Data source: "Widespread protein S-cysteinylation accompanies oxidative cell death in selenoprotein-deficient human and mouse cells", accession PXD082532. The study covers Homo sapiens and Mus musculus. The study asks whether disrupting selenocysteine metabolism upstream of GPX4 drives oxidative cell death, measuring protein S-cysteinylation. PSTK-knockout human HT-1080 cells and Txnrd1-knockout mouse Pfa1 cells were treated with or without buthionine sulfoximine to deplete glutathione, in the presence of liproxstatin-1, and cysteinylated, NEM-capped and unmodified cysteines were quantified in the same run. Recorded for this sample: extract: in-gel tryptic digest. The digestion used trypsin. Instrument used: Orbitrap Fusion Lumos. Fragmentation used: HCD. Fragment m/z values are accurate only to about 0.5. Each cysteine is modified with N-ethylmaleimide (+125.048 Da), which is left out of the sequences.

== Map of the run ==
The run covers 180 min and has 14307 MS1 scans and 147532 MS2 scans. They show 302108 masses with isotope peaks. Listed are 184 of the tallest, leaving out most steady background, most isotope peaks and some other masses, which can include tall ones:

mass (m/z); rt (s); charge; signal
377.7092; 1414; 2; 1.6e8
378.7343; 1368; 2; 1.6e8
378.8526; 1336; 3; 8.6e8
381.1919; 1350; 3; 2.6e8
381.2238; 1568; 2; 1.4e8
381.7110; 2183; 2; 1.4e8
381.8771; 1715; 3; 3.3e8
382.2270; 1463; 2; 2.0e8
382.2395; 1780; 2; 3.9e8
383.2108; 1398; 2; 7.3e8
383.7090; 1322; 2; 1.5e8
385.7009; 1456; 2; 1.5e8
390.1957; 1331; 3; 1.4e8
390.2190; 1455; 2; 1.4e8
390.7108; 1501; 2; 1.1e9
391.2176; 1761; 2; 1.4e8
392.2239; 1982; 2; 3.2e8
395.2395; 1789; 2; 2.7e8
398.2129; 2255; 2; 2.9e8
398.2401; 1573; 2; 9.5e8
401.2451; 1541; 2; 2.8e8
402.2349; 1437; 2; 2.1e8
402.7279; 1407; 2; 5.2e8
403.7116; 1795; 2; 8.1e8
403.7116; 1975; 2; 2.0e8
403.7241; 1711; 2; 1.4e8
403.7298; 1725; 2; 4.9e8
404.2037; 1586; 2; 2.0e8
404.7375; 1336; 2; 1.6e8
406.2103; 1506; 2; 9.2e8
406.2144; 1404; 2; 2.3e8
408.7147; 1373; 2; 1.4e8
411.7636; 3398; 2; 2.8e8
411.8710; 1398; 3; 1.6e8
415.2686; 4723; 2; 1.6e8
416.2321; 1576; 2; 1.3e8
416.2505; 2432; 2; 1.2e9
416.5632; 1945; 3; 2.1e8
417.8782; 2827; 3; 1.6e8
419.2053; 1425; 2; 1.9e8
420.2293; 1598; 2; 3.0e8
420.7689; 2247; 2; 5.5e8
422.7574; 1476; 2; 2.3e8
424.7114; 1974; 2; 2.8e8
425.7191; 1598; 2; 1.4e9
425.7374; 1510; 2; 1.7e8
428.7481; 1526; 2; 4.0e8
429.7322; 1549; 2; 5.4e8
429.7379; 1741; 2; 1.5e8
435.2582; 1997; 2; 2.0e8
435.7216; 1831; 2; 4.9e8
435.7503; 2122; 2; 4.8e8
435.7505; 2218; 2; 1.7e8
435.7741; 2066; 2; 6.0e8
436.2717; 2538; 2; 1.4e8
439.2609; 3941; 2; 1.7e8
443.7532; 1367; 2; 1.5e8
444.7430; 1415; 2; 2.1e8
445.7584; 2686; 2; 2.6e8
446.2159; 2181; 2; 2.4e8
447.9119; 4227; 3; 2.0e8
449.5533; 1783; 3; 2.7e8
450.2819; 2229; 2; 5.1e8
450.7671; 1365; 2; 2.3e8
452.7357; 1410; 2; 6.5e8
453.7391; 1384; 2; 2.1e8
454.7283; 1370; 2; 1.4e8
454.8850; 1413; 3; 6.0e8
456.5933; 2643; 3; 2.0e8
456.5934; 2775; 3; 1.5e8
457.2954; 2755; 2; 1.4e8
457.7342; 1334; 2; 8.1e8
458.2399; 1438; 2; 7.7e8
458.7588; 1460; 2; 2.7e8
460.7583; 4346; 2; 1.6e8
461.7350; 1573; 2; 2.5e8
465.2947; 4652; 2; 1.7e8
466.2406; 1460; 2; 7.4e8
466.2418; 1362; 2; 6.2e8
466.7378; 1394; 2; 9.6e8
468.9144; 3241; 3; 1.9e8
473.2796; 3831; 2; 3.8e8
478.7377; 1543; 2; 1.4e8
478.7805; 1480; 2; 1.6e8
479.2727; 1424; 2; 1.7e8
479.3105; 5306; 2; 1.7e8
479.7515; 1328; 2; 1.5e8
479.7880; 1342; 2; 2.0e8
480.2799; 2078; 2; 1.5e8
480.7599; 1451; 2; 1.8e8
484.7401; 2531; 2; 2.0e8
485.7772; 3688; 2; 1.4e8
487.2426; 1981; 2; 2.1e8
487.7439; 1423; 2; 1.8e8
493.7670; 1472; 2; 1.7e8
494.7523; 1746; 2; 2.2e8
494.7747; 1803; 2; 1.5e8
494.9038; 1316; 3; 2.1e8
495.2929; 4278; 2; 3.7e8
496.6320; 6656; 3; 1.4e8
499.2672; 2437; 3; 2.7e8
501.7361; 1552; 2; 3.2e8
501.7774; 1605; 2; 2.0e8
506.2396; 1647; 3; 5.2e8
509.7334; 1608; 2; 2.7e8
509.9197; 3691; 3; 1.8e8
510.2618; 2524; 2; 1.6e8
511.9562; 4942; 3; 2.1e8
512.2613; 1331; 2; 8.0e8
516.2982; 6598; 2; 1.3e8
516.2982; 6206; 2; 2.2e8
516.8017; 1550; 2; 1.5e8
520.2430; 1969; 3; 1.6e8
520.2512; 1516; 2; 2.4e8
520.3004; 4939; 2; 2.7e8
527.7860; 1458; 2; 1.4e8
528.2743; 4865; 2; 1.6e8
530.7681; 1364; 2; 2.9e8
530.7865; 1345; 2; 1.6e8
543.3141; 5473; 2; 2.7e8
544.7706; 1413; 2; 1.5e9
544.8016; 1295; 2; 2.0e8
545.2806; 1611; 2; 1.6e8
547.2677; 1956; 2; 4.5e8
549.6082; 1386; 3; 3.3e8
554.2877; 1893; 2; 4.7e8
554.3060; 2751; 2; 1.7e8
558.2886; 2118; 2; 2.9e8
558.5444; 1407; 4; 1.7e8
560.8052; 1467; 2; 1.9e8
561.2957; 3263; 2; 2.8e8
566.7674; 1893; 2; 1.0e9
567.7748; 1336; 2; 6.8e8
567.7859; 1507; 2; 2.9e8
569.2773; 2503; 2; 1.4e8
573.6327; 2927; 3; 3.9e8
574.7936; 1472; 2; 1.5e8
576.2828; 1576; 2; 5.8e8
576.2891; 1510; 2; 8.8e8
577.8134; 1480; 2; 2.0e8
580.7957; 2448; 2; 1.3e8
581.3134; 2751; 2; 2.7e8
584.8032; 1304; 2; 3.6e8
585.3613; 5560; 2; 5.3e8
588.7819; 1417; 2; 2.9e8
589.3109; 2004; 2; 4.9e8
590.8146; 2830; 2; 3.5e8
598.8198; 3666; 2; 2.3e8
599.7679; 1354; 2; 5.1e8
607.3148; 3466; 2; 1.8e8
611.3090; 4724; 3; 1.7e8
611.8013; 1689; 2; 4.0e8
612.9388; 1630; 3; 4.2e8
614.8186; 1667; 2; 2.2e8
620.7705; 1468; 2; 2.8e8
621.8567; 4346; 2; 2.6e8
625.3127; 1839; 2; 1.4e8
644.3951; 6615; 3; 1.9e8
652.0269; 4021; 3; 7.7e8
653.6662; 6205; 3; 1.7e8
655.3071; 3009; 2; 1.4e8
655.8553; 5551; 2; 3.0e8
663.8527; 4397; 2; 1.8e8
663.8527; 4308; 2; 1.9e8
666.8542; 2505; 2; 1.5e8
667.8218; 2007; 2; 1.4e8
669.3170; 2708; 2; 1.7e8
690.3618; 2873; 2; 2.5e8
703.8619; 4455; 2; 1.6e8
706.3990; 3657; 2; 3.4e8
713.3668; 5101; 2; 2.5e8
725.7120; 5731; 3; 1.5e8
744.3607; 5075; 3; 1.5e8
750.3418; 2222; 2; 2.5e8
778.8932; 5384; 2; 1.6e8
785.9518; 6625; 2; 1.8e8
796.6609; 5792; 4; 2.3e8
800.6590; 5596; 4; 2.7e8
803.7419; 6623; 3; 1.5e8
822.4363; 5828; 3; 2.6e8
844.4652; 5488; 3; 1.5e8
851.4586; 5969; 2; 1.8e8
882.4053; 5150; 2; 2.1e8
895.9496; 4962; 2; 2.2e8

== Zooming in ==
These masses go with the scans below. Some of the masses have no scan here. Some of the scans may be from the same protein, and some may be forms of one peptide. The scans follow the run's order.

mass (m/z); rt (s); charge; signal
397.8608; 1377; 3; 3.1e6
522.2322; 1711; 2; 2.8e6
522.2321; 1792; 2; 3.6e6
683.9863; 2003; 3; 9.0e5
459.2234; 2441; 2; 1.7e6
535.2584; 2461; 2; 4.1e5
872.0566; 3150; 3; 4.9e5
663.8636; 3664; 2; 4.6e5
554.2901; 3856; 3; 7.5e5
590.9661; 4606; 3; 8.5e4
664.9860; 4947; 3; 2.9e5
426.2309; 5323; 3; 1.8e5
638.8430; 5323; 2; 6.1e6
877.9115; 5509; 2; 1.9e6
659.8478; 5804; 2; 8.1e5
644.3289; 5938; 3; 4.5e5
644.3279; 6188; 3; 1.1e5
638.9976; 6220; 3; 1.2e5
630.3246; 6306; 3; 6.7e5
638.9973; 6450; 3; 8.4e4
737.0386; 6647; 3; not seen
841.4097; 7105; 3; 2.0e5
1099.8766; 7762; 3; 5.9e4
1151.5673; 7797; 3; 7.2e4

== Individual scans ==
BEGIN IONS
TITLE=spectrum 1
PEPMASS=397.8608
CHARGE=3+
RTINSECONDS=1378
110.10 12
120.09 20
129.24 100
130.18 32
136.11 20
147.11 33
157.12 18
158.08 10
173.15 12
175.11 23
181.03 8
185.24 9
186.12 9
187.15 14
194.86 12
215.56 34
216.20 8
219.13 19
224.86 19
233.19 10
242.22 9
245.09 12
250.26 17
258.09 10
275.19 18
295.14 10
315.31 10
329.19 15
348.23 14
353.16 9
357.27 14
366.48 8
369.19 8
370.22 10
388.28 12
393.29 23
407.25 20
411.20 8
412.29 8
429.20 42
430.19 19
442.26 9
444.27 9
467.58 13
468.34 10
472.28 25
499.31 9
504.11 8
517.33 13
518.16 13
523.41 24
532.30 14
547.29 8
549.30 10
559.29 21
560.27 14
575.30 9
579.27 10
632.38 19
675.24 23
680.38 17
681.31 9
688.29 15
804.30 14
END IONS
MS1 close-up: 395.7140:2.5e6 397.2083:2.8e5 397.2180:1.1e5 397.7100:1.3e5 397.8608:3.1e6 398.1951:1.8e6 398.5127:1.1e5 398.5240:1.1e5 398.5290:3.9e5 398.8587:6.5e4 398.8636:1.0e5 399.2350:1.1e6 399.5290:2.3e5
Possible peptides:
  [+42.0106]-DRDMDELKK (90%)
Protein: Sodium/potassium-transporting ATPase subunit alpha-1 (ATP1A1, P05023, Homo sapiens)
Peaks accounted for:
429.20 b3
215.56 b3^2+
147.11 y1
523.41 b8^2+
675.24 b5
632.38 y5
275.19 y2
804.30 b6
517.33 y4
388.28 y3
411.20 b3-18

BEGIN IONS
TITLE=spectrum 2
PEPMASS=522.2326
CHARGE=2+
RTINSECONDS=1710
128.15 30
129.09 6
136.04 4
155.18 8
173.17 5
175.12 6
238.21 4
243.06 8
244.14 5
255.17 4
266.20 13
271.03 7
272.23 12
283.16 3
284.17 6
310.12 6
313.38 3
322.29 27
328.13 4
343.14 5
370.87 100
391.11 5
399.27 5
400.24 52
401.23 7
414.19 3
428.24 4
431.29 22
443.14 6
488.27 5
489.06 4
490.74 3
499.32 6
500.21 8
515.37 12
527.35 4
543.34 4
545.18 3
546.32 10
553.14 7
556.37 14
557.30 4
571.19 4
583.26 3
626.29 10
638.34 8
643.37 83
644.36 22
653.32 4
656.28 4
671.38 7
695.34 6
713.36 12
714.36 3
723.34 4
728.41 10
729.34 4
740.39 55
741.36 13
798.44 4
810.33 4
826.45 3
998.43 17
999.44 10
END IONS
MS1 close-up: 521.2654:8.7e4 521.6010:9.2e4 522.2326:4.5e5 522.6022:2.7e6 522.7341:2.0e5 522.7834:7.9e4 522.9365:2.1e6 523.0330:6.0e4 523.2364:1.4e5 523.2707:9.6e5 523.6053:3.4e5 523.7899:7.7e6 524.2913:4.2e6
Possible peptides:
  CSGDGVGAPR (99%)
Protein: Protein phosphatase 1G (PPM1G, O15355, Homo sapiens)
Peaks accounted for:
400.24 y4
556.37 y6
272.23 y2
626.29 b6-18
728.41 y8
401.23 y4 isotope
671.38 y7
175.12 y1
499.32 y5
488.27 b4
343.14 y3
798.44 y9-17
255.17 y2-17
729.34 y8 isotope
653.32 y7-18
557.30 y6 isotope
545.18 b5

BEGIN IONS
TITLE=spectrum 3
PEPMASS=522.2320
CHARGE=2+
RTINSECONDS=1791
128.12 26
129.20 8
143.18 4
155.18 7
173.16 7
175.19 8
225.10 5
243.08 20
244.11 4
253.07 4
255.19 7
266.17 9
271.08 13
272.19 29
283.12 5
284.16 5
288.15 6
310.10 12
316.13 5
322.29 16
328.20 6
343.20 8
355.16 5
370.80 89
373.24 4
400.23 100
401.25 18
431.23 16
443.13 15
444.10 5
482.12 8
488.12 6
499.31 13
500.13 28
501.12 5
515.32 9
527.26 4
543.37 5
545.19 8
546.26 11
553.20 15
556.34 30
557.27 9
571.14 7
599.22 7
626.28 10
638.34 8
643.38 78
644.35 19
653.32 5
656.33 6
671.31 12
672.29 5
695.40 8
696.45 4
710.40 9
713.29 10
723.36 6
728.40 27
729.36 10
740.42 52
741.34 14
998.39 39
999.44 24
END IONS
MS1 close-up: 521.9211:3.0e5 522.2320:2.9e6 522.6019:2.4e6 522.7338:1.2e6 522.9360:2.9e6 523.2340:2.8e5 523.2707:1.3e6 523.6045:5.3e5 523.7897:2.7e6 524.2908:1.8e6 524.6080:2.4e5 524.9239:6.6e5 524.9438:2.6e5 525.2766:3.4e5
The same precursor as scan 2. Recurring here: that scan's y1, y2, y3, y4, y5, y6, y7 and y8.
Possible peptides:
  CSGDGVGAPR (99%)
Protein: Protein phosphatase 1G (PPM1G, O15355, Homo sapiens)
Peaks accounted for:
400.23 y4
556.34 y6
272.19 y2
728.40 y8
401.25 y4 isotope
499.31 y5
671.31 y7
729.36 y8 isotope
626.28 b6-18
557.27 y6 isotope
710.40 y8-18
343.20 y3
545.19 b5
175.19 y1
255.19 y2-17
488.12 b4
288.15 a2
653.32 y7-18
355.16 b3-18
316.13 b2
672.29 y7 isotope
527.26 b5-18
373.24 b3

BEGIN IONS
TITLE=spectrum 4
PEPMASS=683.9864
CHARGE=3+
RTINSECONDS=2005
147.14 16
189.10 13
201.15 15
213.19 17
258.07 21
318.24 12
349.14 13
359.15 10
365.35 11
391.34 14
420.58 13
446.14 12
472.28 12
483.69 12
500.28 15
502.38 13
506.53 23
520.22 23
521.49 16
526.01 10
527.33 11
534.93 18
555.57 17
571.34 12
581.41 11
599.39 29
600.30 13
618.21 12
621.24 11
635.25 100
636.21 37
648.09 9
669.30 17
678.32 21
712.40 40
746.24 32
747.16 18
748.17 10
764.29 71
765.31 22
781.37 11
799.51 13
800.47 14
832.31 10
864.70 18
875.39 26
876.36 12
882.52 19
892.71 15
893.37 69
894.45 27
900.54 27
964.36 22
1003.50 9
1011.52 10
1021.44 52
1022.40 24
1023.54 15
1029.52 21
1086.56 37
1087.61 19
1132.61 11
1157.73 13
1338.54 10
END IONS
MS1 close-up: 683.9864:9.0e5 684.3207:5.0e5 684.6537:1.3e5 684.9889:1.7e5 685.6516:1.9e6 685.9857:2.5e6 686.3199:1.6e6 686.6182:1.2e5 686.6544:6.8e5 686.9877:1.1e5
Possible peptides:
  KLEEVLSTEGAEEN[+0.9840]GNSDK (80%)
  KLEEVLSTEGAEENGN[+0.9840]SDK (15%)
Positional isomers that this scan does not fully resolve.
Protein: Protein phosphatase 1G (PPM1G, O15355, Homo sapiens)
Fragments explained for the leading candidate:
635.25 y6
764.29 y7
893.37 y8
1021.44 y10
712.40 b6
636.21 y6 isotope
1086.56 b10
746.24 y7-18
599.39 b5
894.45 y8 isotope
900.54 b8
1022.40 y10 isotope
520.22 y5
964.36 y9
765.31 y7 isotope
678.32 p-18^3+
1029.52 b9
882.52 b8-18
1087.61 b10 isotope
747.16 y7-18 isotope
534.93 b10-18^2+
147.14 y1
500.28 b4
600.30 b5 isotope
349.14 y3
1157.73 b11
799.51 b7
318.24 y6^2+
571.34 a5
472.28 a4
446.14 y4-17
618.21 y6-17
781.37 b7-18
581.41 b5-18
1338.54 y13
1011.52 b9-18

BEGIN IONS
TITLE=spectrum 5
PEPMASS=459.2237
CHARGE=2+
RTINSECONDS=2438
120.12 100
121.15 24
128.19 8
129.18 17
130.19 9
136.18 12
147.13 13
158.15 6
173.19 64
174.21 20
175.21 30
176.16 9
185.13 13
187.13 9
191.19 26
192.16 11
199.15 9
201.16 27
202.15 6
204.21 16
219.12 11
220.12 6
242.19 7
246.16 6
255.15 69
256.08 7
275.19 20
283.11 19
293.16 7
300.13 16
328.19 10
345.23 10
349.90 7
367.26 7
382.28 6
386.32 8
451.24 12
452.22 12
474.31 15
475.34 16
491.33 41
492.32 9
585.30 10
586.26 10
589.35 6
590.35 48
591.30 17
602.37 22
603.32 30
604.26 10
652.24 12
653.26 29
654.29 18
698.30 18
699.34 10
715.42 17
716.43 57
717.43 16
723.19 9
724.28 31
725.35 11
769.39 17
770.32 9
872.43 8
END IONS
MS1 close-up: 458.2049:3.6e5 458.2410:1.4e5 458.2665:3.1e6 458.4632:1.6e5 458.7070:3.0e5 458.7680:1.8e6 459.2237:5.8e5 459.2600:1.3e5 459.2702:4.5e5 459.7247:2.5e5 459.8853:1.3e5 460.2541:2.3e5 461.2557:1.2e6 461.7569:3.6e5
Possible peptides:
  CVVSEAGK (99%)
Protein: Protein phosphatase 1G (PPM1G, O15355, Homo sapiens)
Peaks accounted for:
590.35 y6
491.33 y5
201.16 a1
275.19 y3
129.18 y1-18
591.30 y6 isotope
300.13 a2
204.21 y2
147.13 y1
328.19 b2
345.23 y7^2+
492.32 y5 isotope
187.13 y2-17
386.32 y4-18
246.16 y5^2+

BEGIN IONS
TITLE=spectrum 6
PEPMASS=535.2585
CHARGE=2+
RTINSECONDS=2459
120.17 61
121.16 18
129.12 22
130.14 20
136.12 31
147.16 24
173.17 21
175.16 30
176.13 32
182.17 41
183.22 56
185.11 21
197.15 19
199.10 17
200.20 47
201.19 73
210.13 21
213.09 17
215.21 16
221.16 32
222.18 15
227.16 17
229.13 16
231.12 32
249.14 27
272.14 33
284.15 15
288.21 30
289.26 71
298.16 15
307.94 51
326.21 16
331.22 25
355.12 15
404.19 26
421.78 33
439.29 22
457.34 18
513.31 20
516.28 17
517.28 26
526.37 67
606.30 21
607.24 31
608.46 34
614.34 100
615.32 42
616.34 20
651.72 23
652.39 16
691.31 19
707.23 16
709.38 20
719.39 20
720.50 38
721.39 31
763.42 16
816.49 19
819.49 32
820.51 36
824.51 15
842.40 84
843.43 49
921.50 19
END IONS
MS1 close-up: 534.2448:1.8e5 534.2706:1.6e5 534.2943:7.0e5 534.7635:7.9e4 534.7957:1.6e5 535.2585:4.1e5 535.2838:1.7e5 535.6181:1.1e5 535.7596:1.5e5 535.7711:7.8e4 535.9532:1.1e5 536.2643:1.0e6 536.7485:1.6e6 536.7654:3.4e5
Possible peptides:
  QVCPLDNR (99%)
Protein: E3 ubiquitin-protein ligase RBX1 (RBX1, P62877, Homo sapiens)
Peaks accounted for:
614.34 y5
842.40 y6
289.26 y2
526.37 p-18^2+
307.94 y5^2+
843.43 y6 isotope
200.20 a2
615.32 y5 isotope
421.78 y6^2+
175.16 y1
517.28 y4
404.19 y3
439.29 b3-17
210.13 b2-18
763.42 b6-18

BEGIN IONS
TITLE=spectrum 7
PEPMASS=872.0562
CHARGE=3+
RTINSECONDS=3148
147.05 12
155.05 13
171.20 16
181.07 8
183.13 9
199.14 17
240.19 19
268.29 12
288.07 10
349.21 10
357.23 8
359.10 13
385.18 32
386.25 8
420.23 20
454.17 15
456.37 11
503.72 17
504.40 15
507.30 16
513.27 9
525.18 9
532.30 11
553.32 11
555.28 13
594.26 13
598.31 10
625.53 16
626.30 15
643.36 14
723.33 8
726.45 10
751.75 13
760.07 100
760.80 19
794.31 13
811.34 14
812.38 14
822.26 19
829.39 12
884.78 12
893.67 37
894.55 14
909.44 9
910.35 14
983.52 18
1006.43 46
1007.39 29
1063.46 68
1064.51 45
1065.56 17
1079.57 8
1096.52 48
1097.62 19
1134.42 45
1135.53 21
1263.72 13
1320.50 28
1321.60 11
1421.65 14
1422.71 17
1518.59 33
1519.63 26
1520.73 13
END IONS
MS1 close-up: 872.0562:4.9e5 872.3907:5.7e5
Possible peptides:
  GTEAGQVGEPGIPTGEAGPSCSSASDK (99%)
Protein: Protein phosphatase 1G (PPM1G, O15355, Homo sapiens)
Peaks accounted for:
760.07 y15^2+
1063.46 y10
1096.52 b12
1006.43 y9
1134.42 y11
1064.51 y10 isotope
893.67 y18^2+
1518.59 y15
1007.39 y9 isotope
1320.50 y13
1519.63 y15 isotope
1135.53 y11 isotope
420.23 y4
1097.62 b12 isotope
822.26 y7
983.52 b11
503.72 y9^2+
507.30 y5
1421.65 y14
643.36 b7
812.38 b9-17
811.34 b9-18
359.10 b4
594.26 y6
829.39 b9
147.05 y1
1321.60 y13 isotope
532.30 y10^2+
288.07 b3
349.21 y3
909.44 y8 or b10-17
1079.57 b12-17

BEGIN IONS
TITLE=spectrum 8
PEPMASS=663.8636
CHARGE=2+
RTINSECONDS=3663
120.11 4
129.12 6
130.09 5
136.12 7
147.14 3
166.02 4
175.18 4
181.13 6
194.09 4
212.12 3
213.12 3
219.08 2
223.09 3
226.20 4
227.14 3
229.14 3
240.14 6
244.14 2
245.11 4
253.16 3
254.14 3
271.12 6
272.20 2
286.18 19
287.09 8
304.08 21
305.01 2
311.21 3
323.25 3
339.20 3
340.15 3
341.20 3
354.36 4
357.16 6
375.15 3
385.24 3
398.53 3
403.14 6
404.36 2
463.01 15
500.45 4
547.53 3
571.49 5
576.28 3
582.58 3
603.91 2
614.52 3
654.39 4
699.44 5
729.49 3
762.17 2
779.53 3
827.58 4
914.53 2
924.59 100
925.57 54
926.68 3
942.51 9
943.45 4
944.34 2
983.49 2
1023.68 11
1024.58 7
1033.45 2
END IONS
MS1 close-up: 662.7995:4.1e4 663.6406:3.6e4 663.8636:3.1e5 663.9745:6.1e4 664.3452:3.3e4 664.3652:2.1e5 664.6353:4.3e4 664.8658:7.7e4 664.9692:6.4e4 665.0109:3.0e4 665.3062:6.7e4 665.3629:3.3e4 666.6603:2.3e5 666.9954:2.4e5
Possible peptides:
  [+42.0106]-NM[+15.9949]VPQQALVIR (85%)
  something else (15%)
Protein: Sodium/potassium-transporting ATPase subunit alpha-1 (ATP1A1, P05023, Homo sapiens) (or a close relative)
Peaks accounted for:
924.59 y8
925.57 y8 isotope
304.08 b2
286.18 b2-18 or y5^2+
463.01 y8^2+
1023.68 y9
1024.58 y9 isotope
129.12 a1
403.14 b3
699.44 y6
571.49 y5
827.58 y7
500.45 y4
175.18 y1
385.24 b3-18
375.15 a3

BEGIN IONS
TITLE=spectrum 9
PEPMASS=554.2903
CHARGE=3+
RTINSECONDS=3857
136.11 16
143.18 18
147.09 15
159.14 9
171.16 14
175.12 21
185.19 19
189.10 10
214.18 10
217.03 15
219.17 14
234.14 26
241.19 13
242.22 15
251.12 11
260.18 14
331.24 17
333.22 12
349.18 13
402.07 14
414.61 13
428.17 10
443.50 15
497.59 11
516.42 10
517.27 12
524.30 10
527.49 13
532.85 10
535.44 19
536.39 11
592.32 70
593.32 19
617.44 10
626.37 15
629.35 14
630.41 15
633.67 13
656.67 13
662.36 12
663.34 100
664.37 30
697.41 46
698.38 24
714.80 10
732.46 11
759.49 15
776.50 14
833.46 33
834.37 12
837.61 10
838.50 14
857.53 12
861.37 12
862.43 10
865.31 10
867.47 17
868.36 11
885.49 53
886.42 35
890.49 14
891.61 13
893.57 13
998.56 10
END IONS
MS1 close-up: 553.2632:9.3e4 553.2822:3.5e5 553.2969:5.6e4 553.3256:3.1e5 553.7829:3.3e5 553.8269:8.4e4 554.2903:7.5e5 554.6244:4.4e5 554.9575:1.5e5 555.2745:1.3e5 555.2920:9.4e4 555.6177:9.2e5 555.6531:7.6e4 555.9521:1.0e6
Possible peptides:
  [+42.0106]-KADIGVAMGIAGSDVSK (80%)
  something else (20%)
Protein: Sodium/potassium-transporting ATPase subunit alpha-1 (ATP1A1, P05023, Homo sapiens) (or a close relative), if the peptide is right
Peaks accounted for:
663.34 y7
592.32 y6
885.49 b9
697.41 b7
886.42 b9 isotope
833.46 y9
664.37 y7 isotope
234.14 y2
698.38 b7 isotope
593.32 y6 isotope
535.44 b11^2+ or y5
143.18 a1
867.47 b9-18
443.50 b9^2+
147.09 y1
626.37 b6
242.22 b2
776.50 y8
171.16 b1
349.18 b7^2+
517.27 y5-18
834.37 y9 isotope
333.22 y3
868.36 b9-18 isotope
214.18 a2
998.56 b10

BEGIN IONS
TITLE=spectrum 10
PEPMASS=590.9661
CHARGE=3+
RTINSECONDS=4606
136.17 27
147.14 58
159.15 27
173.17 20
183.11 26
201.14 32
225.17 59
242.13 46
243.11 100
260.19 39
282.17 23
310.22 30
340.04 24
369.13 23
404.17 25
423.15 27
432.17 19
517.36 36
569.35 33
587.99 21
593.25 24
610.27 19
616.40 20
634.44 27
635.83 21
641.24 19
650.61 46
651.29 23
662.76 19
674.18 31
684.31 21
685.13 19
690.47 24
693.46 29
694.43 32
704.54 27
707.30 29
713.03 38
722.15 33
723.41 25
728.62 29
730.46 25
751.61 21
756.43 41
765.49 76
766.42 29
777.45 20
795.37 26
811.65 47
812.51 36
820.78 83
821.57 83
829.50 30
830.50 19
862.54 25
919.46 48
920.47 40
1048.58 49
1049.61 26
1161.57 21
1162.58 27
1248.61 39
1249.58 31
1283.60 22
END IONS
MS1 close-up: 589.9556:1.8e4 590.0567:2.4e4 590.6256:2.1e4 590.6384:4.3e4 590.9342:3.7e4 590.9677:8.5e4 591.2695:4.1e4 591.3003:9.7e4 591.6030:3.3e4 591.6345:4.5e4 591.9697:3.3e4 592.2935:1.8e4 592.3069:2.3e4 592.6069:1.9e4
Possible peptides:
  IQSGHSLEGCFQVIK (99%)
Protein: Ubiquitin-like modifier-activating enzyme 6 (UBA6, A0AVT1, Homo sapiens)
Peaks accounted for:
765.49 y13^2+
147.14 y1
1048.58 y8
919.46 y7
242.13 b2
756.43 b13^2+
260.19 y2
1248.61 y10
722.15 y12^2+
569.35 b10^2+
1249.58 y10 isotope
829.50 y14^2+
707.30 b12^2+
693.46 y11^2+
634.44 y5
1049.61 y8 isotope
862.54 y6
723.41 b7
593.25 b6-17
369.13 b4-17
1161.57 y9
684.31 y11-18^2+
610.27 b6

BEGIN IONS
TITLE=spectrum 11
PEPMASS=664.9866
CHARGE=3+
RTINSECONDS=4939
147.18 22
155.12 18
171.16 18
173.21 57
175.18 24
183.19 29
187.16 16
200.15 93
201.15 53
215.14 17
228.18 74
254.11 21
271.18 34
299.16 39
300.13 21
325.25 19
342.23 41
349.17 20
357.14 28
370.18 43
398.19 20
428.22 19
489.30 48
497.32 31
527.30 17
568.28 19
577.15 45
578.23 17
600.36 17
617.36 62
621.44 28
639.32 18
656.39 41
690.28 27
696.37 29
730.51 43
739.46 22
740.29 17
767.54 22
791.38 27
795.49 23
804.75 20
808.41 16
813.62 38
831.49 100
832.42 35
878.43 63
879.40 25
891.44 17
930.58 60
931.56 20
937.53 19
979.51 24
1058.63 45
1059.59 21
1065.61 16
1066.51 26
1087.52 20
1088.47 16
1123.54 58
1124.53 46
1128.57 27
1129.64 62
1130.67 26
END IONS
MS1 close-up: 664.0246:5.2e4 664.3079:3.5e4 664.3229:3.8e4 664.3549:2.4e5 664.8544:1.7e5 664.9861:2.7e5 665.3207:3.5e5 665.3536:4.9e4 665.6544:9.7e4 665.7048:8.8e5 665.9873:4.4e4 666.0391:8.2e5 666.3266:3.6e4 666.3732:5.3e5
Possible peptides:
  NLEAVETLGSTSTICSDK (99%)
Protein: Sodium/potassium-transporting ATPase subunit alpha-1 (ATP1A1, P05023, Homo sapiens) (or a close relative)
Peaks accounted for:
200.15 a2
228.18 b2
878.43 y7
1123.54 y10
1124.53 y10 isotope
577.15 y4
656.39 b6
357.14 b3
791.38 y6
690.28 y5
1066.51 y9
879.40 y7 isotope
979.51 y8
175.18 y3^2+
739.46 b7-18
147.18 y1
349.17 y3
428.22 b4
639.32 b6-17
578.23 y4 isotope
527.30 b5

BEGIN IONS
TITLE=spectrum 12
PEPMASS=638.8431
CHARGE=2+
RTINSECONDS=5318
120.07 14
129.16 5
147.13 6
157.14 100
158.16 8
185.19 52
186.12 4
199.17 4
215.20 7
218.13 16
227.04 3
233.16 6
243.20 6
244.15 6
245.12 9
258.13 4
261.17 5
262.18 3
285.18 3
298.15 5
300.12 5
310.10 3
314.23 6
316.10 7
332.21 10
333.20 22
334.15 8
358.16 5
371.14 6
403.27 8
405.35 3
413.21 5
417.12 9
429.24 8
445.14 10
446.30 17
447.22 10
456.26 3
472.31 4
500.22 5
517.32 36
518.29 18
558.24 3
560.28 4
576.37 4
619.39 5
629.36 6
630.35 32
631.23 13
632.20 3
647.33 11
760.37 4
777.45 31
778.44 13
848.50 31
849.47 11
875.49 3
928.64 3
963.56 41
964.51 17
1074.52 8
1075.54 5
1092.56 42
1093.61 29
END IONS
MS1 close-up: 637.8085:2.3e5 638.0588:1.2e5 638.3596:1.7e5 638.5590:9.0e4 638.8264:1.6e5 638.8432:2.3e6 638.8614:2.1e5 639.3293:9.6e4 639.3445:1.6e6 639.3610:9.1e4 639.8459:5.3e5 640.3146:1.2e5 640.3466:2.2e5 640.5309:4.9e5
Possible peptides:
  ALEDAFLAIDAK (99%)
Protein: Protein phosphatase 1G (PPM1G, O15355, Homo sapiens)
Peaks accounted for:
157.14 a2
185.19 b2
1092.56 y10
963.56 y9
517.32 y5
777.45 y7
848.50 y8
1093.61 y10 isotope
333.20 y3
446.30 y4
964.51 y9 isotope
218.13 y2
120.07 immonium F
778.44 y7 isotope
849.47 y8 isotope
647.33 b6
429.24 b4
1074.52 y10-18
147.13 y1
314.23 b3
629.36 b6-18
500.22 b5
129.16 y1-18
619.39 a6
760.37 b7
472.31 a5

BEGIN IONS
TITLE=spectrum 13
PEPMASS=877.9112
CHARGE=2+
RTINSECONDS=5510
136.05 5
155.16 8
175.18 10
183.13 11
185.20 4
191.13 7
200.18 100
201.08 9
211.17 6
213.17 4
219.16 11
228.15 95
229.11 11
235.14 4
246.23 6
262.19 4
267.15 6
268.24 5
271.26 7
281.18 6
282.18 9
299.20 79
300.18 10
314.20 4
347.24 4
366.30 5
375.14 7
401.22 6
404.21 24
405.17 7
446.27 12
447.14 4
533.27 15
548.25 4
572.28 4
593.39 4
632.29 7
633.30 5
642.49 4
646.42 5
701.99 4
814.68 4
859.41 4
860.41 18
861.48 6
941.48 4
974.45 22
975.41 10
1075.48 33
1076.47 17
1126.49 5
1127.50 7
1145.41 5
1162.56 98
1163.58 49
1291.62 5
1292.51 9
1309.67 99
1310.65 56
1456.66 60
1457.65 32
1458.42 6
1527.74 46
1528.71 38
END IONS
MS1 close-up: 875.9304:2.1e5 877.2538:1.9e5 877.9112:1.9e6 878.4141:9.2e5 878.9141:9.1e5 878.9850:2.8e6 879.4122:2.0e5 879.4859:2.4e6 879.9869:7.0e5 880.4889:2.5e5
Possible peptides:
  NIAFFSTNCVEGTAR (99%)
Protein: Sodium/potassium-transporting ATPase subunit alpha-1 (ATP1A1, P05023, Homo sapiens)
Peaks accounted for:
200.18 a2
1309.67 y11
1162.56 y10
228.15 b2
299.20 b3
1456.66 y12
1310.65 y11 isotope
1163.58 y10 isotope
1527.74 y13
1528.71 y13 isotope
1075.48 y9
1457.65 y12 isotope
404.21 y4
974.45 y8
860.41 y7
1076.47 y9 isotope
533.27 y5
446.27 b4
975.41 y8 isotope
175.18 y1
282.18 b3-17
1292.51 y11-17
632.29 y6
271.26 a3
405.17 y4 isotope
281.18 b3-18
861.48 y7 isotope
211.17 b2-17
246.23 y2
1145.41 y10-17
646.42 y11-18^2+
1291.62 y11-18
593.39 b5
347.24 y3
447.14 b4 isotope

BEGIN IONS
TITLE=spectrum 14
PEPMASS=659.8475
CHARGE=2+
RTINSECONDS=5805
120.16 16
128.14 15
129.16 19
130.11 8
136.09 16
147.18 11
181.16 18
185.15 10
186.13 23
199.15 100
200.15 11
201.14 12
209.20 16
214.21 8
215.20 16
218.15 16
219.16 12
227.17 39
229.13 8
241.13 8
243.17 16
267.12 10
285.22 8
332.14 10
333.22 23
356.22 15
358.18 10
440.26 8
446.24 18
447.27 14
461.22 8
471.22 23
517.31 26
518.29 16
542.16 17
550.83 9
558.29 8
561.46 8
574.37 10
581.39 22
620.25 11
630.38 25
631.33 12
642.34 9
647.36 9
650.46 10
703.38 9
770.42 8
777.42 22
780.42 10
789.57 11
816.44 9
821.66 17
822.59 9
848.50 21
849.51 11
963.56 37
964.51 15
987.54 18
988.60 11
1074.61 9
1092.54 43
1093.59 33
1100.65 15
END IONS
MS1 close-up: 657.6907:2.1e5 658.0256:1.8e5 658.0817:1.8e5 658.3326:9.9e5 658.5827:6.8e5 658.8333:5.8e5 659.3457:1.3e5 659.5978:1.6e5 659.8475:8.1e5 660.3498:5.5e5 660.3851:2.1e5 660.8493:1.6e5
Compared with scan 12, the neutral mass is about 42.01 Da heavier. Shared peaks include scan 12's y2, y3, y4, y5, y7, y8, y9 and y10. Moved by the same mass: scan 12's b2 to 227.17, b3 to 356.22, b4 to 471.22, b5 to 542.16.
Possible peptides:
  [+42.0106]-ALEDAFLAIDAK (85%)
  something else (15%)
Protein: Protein phosphatase 1G (PPM1G, O15355, Homo sapiens)
Peaks accounted for:
199.15 a2
1092.54 y10
227.17 b2
963.56 y9
1093.59 y10 isotope
517.31 y5
630.38 y6
333.22 y3
471.22 b4
777.42 y7
848.50 y8
129.16 y1-18
446.24 y4
542.16 b5
120.16 immonium F
218.15 y2
209.20 b2-18
356.22 b3
964.51 y9 isotope
201.14 y2-17
631.33 y6 isotope
849.51 y8 isotope
147.18 y1

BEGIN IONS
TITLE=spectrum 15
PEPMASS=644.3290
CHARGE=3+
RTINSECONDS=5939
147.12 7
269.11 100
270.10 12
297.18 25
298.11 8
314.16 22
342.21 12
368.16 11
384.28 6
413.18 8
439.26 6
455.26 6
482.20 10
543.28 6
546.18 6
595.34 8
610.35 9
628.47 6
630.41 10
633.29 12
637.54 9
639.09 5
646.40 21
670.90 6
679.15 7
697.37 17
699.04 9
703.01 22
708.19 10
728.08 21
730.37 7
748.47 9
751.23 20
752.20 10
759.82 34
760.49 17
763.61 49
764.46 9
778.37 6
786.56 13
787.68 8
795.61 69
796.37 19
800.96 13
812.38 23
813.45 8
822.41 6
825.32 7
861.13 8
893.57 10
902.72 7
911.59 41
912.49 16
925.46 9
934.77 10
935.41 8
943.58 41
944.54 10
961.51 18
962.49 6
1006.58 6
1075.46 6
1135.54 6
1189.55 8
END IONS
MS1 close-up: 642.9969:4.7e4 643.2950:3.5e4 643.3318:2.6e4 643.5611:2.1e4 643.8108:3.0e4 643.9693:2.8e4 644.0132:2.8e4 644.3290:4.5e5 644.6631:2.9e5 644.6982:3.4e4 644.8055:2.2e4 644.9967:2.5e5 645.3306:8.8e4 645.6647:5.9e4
Possible peptides:
  CLANLRPLLDSGTM[+15.9949]GTK (99%)
Protein: Ubiquitin-like modifier-activating enzyme 6 (UBA6, A0AVT1, Homo sapiens)
Peaks accounted for:
795.61 y15^2+
759.82 y14^2+
812.38 y8
703.01 y13^2+
314.16 a2
646.40 y12^2+
697.37 y7
786.56 y15-18^2+
342.21 b2
893.57 b7
637.54 y12-18^2+
925.46 y9
610.35 y6
813.45 y8 isotope
413.18 b3
147.12 y1
1006.58 b8
778.37 b6-18
1135.54 y11

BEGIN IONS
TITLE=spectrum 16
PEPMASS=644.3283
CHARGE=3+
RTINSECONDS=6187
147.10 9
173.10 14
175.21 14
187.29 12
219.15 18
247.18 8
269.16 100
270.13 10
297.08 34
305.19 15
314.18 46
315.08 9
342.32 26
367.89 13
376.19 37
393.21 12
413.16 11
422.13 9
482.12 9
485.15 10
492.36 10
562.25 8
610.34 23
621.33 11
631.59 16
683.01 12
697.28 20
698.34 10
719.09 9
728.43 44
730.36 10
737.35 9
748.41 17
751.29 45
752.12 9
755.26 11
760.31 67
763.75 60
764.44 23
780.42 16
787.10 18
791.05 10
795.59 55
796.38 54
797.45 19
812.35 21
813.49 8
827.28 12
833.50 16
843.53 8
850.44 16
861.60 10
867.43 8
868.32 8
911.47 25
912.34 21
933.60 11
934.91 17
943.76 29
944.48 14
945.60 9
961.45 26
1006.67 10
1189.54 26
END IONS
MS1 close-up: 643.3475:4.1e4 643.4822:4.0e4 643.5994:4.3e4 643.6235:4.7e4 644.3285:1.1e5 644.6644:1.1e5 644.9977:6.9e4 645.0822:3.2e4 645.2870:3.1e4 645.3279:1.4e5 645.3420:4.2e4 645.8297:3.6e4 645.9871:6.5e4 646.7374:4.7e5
Same precursor as scan 15, but 4 min later. The peaks in common include scan 15's b3, b8, y1, y6, y7, y8, y14^2+ and y15^2+.
Possible peptides:
  CLANLRPLLDSGTM[+15.9949]GTK (99%)
Protein: Ubiquitin-like modifier-activating enzyme 6 (UBA6, A0AVT1, Homo sapiens)
Peaks accounted for:
760.31 y14^2+
795.59 y15^2+
314.18 a2
610.34 y6
812.35 y8
697.28 y7
833.50 b15-18^2+
305.19 y3
413.16 b3
1006.67 b8
698.34 y7 isotope
147.10 y1
813.49 y8 isotope

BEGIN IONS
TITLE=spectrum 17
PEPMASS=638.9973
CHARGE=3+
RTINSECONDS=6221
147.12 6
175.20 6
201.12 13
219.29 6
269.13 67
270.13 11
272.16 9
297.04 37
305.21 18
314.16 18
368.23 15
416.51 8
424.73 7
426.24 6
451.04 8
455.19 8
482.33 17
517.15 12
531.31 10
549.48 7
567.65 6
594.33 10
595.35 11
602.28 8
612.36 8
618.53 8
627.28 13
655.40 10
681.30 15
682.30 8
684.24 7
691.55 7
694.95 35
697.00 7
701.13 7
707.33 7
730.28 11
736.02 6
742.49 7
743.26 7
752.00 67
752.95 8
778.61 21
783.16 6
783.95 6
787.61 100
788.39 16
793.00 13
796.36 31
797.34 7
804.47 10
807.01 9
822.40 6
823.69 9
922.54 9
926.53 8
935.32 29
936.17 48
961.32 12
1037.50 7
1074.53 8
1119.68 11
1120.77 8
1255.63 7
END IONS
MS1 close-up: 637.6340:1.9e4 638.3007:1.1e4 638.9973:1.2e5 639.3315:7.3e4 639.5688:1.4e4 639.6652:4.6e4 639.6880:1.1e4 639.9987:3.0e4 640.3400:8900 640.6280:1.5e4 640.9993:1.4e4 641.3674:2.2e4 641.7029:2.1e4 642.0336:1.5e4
Compared with scan 16, the neutral mass is about 15.99 Da lighter. Recurring here: that scan's y1 and y3. Moved by the same mass, divided by the ion's charge: scan 16's y6 to 594.33, y7 to 681.30, y8 to 796.36, y14^2+ to 752.00, y15^2+ to 787.61.
Possible peptides:
  CLANLRPLLDSGTMGTK (99%)
Protein: Ubiquitin-like modifier-activating enzyme 6 (UBA6, A0AVT1, Homo sapiens)
Peaks accounted for:
787.61 y15^2+
752.00 y14^2+
269.13 y5^2+
694.95 y13^2+
796.36 y8
778.61 y15-18^2+
305.21 y3
314.16 a2
681.30 y7
201.12 a1
1119.68 b9 or y11
594.33 y6
682.30 y7 isotope
455.19 y9^2+
612.36 a5
797.34 y8 isotope
147.12 y1

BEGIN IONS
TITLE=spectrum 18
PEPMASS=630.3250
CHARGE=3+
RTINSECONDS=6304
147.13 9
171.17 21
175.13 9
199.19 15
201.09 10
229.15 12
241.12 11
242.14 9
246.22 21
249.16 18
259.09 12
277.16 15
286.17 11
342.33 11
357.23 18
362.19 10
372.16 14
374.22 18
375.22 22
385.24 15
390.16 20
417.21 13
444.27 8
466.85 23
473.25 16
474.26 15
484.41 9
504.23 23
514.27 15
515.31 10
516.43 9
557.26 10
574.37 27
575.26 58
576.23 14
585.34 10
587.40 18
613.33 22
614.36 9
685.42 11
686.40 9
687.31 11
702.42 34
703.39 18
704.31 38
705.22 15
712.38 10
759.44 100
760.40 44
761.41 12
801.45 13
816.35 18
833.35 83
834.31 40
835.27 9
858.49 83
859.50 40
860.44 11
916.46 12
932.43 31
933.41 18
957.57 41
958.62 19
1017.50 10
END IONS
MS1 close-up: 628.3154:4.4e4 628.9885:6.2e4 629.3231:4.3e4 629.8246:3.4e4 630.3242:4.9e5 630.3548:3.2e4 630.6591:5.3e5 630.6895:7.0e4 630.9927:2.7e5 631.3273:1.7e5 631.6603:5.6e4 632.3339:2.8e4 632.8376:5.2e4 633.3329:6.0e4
Possible peptides:
  [+42.0106]-M[+15.9949]SINAEEVVVGDLVEVK (85%)
  something else (15%)
Protein: Sodium/potassium-transporting ATPase subunit alpha-1 (ATP1A1, P05023, Homo sapiens)
Peaks accounted for:
759.44 y7
858.49 y8
833.35 b7
575.26 b5
760.40 y7 isotope
957.57 y9
834.31 b7 isotope
859.50 y8 isotope
704.31 b6
702.42 y6
932.43 b8
504.23 b4
466.85 b8^2+
375.22 y3
246.22 y2
390.16 b3
958.62 y9 isotope
249.16 a2
587.40 y5
933.41 b8 isotope
816.35 b7-17
357.23 y3-18
703.39 y6 isotope
474.26 y4
705.22 b6 isotope
277.16 b2
576.23 b5 isotope
372.16 b3-18
259.09 b2-18
229.15 y2-17
687.31 b6-17
685.42 y6-17
362.19 a3
147.13 y1

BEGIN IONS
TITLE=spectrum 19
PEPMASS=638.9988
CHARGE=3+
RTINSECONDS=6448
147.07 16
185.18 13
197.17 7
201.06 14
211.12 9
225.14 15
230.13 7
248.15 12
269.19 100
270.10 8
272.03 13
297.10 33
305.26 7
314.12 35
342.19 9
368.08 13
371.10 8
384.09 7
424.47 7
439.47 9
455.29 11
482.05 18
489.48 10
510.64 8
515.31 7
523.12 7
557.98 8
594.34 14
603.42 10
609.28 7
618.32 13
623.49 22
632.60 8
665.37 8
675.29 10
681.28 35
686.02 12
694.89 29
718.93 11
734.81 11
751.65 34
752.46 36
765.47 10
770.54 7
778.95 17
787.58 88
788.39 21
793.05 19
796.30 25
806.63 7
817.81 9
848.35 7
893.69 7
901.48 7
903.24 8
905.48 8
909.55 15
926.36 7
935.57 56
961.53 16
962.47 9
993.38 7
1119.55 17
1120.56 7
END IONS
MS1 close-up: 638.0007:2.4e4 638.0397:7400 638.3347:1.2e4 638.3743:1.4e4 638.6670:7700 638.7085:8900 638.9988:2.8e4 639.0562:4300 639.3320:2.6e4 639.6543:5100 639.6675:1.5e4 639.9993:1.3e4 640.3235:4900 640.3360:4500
The same precursor as scan 17, but 4 min later. Recurring here: that scan's y3, y5^2+, y6, y7, y9^2+, y13^2+, y14^2+ and y15^2+.
Possible peptides:
  CLANLRPLLDSGTMGTK (99%)
Protein: Ubiquitin-like modifier-activating enzyme 6 (UBA6, A0AVT1, Homo sapiens)
Peaks accounted for:
269.19 y5^2+
787.58 y15^2+
314.12 a2
681.28 y7
751.65 y14^2+
694.89 y13^2+
796.30 y8 or b6
1119.55 y11 or b9
147.07 y1
594.34 y6
201.06 a1
618.32 b10^2+
686.02 y13-18^2+
248.15 y2
455.29 y9^2+
342.19 b2
230.13 y2-18
305.26 y3

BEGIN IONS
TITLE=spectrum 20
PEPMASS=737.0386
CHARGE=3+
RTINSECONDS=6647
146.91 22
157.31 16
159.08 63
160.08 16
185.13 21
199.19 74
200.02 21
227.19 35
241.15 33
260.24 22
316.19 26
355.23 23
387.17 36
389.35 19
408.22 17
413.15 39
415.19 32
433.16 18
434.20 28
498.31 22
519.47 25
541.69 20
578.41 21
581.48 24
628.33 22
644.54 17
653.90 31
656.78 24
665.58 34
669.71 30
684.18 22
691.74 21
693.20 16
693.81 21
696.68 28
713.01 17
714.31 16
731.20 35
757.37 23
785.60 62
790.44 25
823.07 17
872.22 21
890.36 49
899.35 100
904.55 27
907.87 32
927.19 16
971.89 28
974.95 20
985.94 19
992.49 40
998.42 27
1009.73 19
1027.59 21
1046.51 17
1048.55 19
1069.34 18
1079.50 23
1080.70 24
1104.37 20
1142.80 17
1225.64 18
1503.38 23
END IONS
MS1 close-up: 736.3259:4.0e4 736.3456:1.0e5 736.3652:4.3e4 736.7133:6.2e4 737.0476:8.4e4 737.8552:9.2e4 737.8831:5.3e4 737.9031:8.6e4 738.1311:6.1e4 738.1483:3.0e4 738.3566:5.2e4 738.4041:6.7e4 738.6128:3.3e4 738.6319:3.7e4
Possible peptides:
  ILWCPSPHATAELFEELK (50%)
  LLWCPSPHATAELFEELK (50%)
Mass alone cannot separate the I and L versions.
Protein: DNA repair endonuclease XPF (ERCC4, Q92889, Homo sapiens)
Fragments explained for the leading candidate:
899.35 y15^2+
199.19 a2
159.08 immonium W
413.15 b3 or b6^2+
731.20 p-18^3+
227.19 b2
665.58 y5
907.87 y7
904.55 b7-18
1079.50 y9
260.24 y2
684.18 y12-18^2+
1048.55 y17^2+
389.35 y3
644.54 y11^2+
693.20 y12^2+

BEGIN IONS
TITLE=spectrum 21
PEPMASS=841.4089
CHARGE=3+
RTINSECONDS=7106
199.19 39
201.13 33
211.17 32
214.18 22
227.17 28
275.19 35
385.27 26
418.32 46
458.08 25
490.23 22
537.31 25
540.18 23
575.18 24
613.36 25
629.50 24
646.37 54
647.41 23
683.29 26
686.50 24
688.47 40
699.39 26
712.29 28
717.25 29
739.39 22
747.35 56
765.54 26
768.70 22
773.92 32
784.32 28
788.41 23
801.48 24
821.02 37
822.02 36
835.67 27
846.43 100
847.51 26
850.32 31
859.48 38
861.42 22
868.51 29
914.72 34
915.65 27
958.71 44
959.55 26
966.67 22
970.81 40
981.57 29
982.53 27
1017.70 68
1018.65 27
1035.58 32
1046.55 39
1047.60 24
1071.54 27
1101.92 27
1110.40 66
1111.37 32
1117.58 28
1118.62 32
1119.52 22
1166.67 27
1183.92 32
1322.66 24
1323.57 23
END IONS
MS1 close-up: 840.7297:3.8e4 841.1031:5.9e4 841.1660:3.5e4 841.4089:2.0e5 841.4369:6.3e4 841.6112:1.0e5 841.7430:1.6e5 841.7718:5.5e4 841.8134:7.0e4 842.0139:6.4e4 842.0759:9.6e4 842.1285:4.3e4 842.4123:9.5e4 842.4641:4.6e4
Possible peptides:
  [+42.0106]-QAADM[+15.9949]ILLDDNFASIVTGVEEGR (60%)
  something else (40%)
Protein: Sodium/potassium-transporting ATPase subunit alpha-1 (ATP1A1, P05023, Homo sapiens) (or a close relative), if the peptide is right
Peaks accounted for:
846.43 y8
747.35 y7
646.37 y6
958.71 b18-18^2+
688.47 b6
1046.55 y10
784.32 b7-17
1117.58 y11
835.67 p-18^3+
847.51 y8 isotope
959.55 y9
1047.60 y10 isotope
575.18 b5
801.48 b7
647.41 y6 isotope
214.18 a2 or y2-18
490.23 y4
861.42 y16^2+

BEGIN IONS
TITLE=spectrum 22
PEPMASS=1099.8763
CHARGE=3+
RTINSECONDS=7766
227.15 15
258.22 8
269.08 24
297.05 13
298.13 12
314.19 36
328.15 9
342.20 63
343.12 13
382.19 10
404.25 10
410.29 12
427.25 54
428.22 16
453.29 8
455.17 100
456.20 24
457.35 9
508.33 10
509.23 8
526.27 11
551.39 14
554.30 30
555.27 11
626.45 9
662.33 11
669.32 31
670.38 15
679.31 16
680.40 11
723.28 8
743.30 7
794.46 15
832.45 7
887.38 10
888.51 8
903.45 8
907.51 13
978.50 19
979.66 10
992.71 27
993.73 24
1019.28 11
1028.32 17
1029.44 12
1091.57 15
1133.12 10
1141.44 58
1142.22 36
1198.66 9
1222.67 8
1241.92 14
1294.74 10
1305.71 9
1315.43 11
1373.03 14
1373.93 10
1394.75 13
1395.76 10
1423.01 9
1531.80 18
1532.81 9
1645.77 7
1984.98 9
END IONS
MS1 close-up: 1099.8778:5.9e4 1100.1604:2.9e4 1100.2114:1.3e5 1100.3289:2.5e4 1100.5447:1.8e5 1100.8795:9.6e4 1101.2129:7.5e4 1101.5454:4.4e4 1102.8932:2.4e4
Possible peptides:
  CLIVDFSNPEAPLEIHTAMLALDQFQEK (99%)
Protein: Ubiquitin-like modifier-activating enzyme 6 (UBA6, A0AVT1, Homo sapiens)
Peaks accounted for:
455.17 b3
342.20 b2
1141.44 y20^2+
427.25 a3
314.19 a2
669.32 b5
554.30 b4
992.71 y17^2+
456.20 b3 isotope
978.50 y8
1531.80 y13
1028.32 y18^2+
679.31 y5
1091.57 y9
670.38 b5 isotope
794.46 y6
1241.92 y22^2+
551.39 y4
1373.03 y24^2+
1394.75 y12
907.51 y7
526.27 a4
555.27 b4 isotope
1315.43 y23^2+
1019.28 y18-18^2+
662.33 y5-17 or y17^3+
1395.76 y12 isotope
887.38 y15^2+
404.25 y3
979.66 y8 isotope
1532.81 y13 isotope
903.45 b7
1222.67 y10
258.22 y2-18

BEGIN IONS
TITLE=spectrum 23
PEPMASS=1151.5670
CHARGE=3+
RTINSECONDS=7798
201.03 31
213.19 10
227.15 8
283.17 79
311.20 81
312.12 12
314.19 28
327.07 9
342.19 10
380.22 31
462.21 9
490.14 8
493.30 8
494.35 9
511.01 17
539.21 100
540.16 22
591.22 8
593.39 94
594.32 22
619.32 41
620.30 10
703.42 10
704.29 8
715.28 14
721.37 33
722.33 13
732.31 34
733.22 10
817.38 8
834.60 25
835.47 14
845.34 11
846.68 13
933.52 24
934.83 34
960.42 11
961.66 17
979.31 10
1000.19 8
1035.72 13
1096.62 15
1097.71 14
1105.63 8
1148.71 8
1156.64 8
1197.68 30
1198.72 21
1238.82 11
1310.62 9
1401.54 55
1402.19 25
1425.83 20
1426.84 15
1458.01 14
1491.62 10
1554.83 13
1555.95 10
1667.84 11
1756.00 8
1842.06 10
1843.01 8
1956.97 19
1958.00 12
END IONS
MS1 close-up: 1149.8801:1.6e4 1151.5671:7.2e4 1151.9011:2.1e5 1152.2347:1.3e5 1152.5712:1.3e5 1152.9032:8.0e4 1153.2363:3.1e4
Possible peptides:
  FYCLPDNYEIIDSSLEDITYVLKPTFTK (99%)
Protein: Ubiquitin carboxyl-terminal hydrolase 39 (USP39, Q53GS9, Homo sapiens)
Peaks accounted for:
539.21 b3
593.39 y5
311.20 b2
283.17 a2
1401.54 y24^2+
934.83 y24^3+
721.37 y6
1197.68 y10
834.60 y7 or y14^2+
933.52 y8
594.32 y5 isotope
540.16 b3 isotope
1198.72 y10 isotope
1425.83 y12
1956.97 y17
1096.62 y9
1426.84 y12 isotope
1458.01 y25^2+
1035.72 y18^2+
1554.83 y13
722.33 y6 isotope
1958.00 y17 isotope
960.42 b7-18
1667.84 y14
703.42 y6-18
1555.95 y13 isotope
1842.06 y16
979.31 y17^2+
817.38 y7-17
1156.64 y20^2+
1843.01 y16 isotope

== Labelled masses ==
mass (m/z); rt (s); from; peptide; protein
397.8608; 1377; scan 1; [+42.0106]-DRDMDELKK; ATP1A1
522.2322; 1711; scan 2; CSGDGVGAPR; PPM1G
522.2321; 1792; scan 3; CSGDGVGAPR; PPM1G
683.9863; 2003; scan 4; KLEEVLSTEGAEEN[+0.9840]GNSDK (site uncertain); PPM1G
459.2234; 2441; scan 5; CVVSEAGK; PPM1G
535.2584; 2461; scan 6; QVCPLDNR; RBX1
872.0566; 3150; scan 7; GTEAGQVGEPGIPTGEAGPSCSSASDK; PPM1G
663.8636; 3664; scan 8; [+42.0106]-NM[+15.9949]VPQQALVIR; ATP1A1 (or a close relative)
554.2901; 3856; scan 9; [+42.0106]-KADIGVAMGIAGSDVSK (uncertain); ATP1A1 (or a close relative), if the peptide is right
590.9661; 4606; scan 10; IQSGHSLEGCFQVIK; UBA6
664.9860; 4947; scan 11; NLEAVETLGSTSTICSDK; ATP1A1 (or a close relative)
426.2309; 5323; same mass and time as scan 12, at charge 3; ALEDAFLAIDAK; PPM1G
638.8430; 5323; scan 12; ALEDAFLAIDAK; PPM1G
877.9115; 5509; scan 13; NIAFFSTNCVEGTAR; ATP1A1
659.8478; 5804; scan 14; [+42.0106]-ALEDAFLAIDAK; PPM1G
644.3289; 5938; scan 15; CLANLRPLLDSGTM[+15.9949]GTK; UBA6
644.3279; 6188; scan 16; CLANLRPLLDSGTM[+15.9949]GTK; UBA6
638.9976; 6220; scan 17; CLANLRPLLDSGTMGTK; UBA6
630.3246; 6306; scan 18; [+42.0106]-M[+15.9949]SINAEEVVVGDLVEVK; ATP1A1
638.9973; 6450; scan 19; CLANLRPLLDSGTMGTK; UBA6
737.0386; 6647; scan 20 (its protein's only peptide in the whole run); ILWCPSPHATAELFEELK (I or L uncertain); ERCC4 (rests on one peptide)
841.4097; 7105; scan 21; [+42.0106]-QAADM[+15.9949]ILLDDNFASIVTGVEEGR (uncertain); ATP1A1 (or a close relative), if the peptide is right
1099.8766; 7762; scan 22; CLIVDFSNPEAPLEIHTAMLALDQFQEK; UBA6
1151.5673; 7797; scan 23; FYCLPDNYEIIDSSLEDITYVLKPTFTK; USP39

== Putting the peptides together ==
- Scans 1, 8, 11, 13 and 18: 5 peptides of Sodium/potassium-transporting ATPase subunit alpha-1 (ATP1A1, P05023, Homo sapiens). These scans cover residues 29-37, 163-173, 178-194, 241-255 and 360-377 of its 1023 residues. 2 of the peptides could also come from a close relative. Scans 9 and 21 may belong here too.
- Scans 2, 3, 4, 5, 7, 12 and 14: 5 peptides of Protein phosphatase 1G (PPM1G, O15355, Homo sapiens). These scans cover residues 13-22, 93-104, 221-247, 351-358 and 521-539 of its 546 residues.
- Scans 10, 15, 16, 17, 19 and 22: 3 peptides of Ubiquitin-like modifier-activating enzyme 6 (UBA6, A0AVT1, Homo sapiens). These scans cover residues 311-338, 581-597 and 673-687 of its 1052 residues.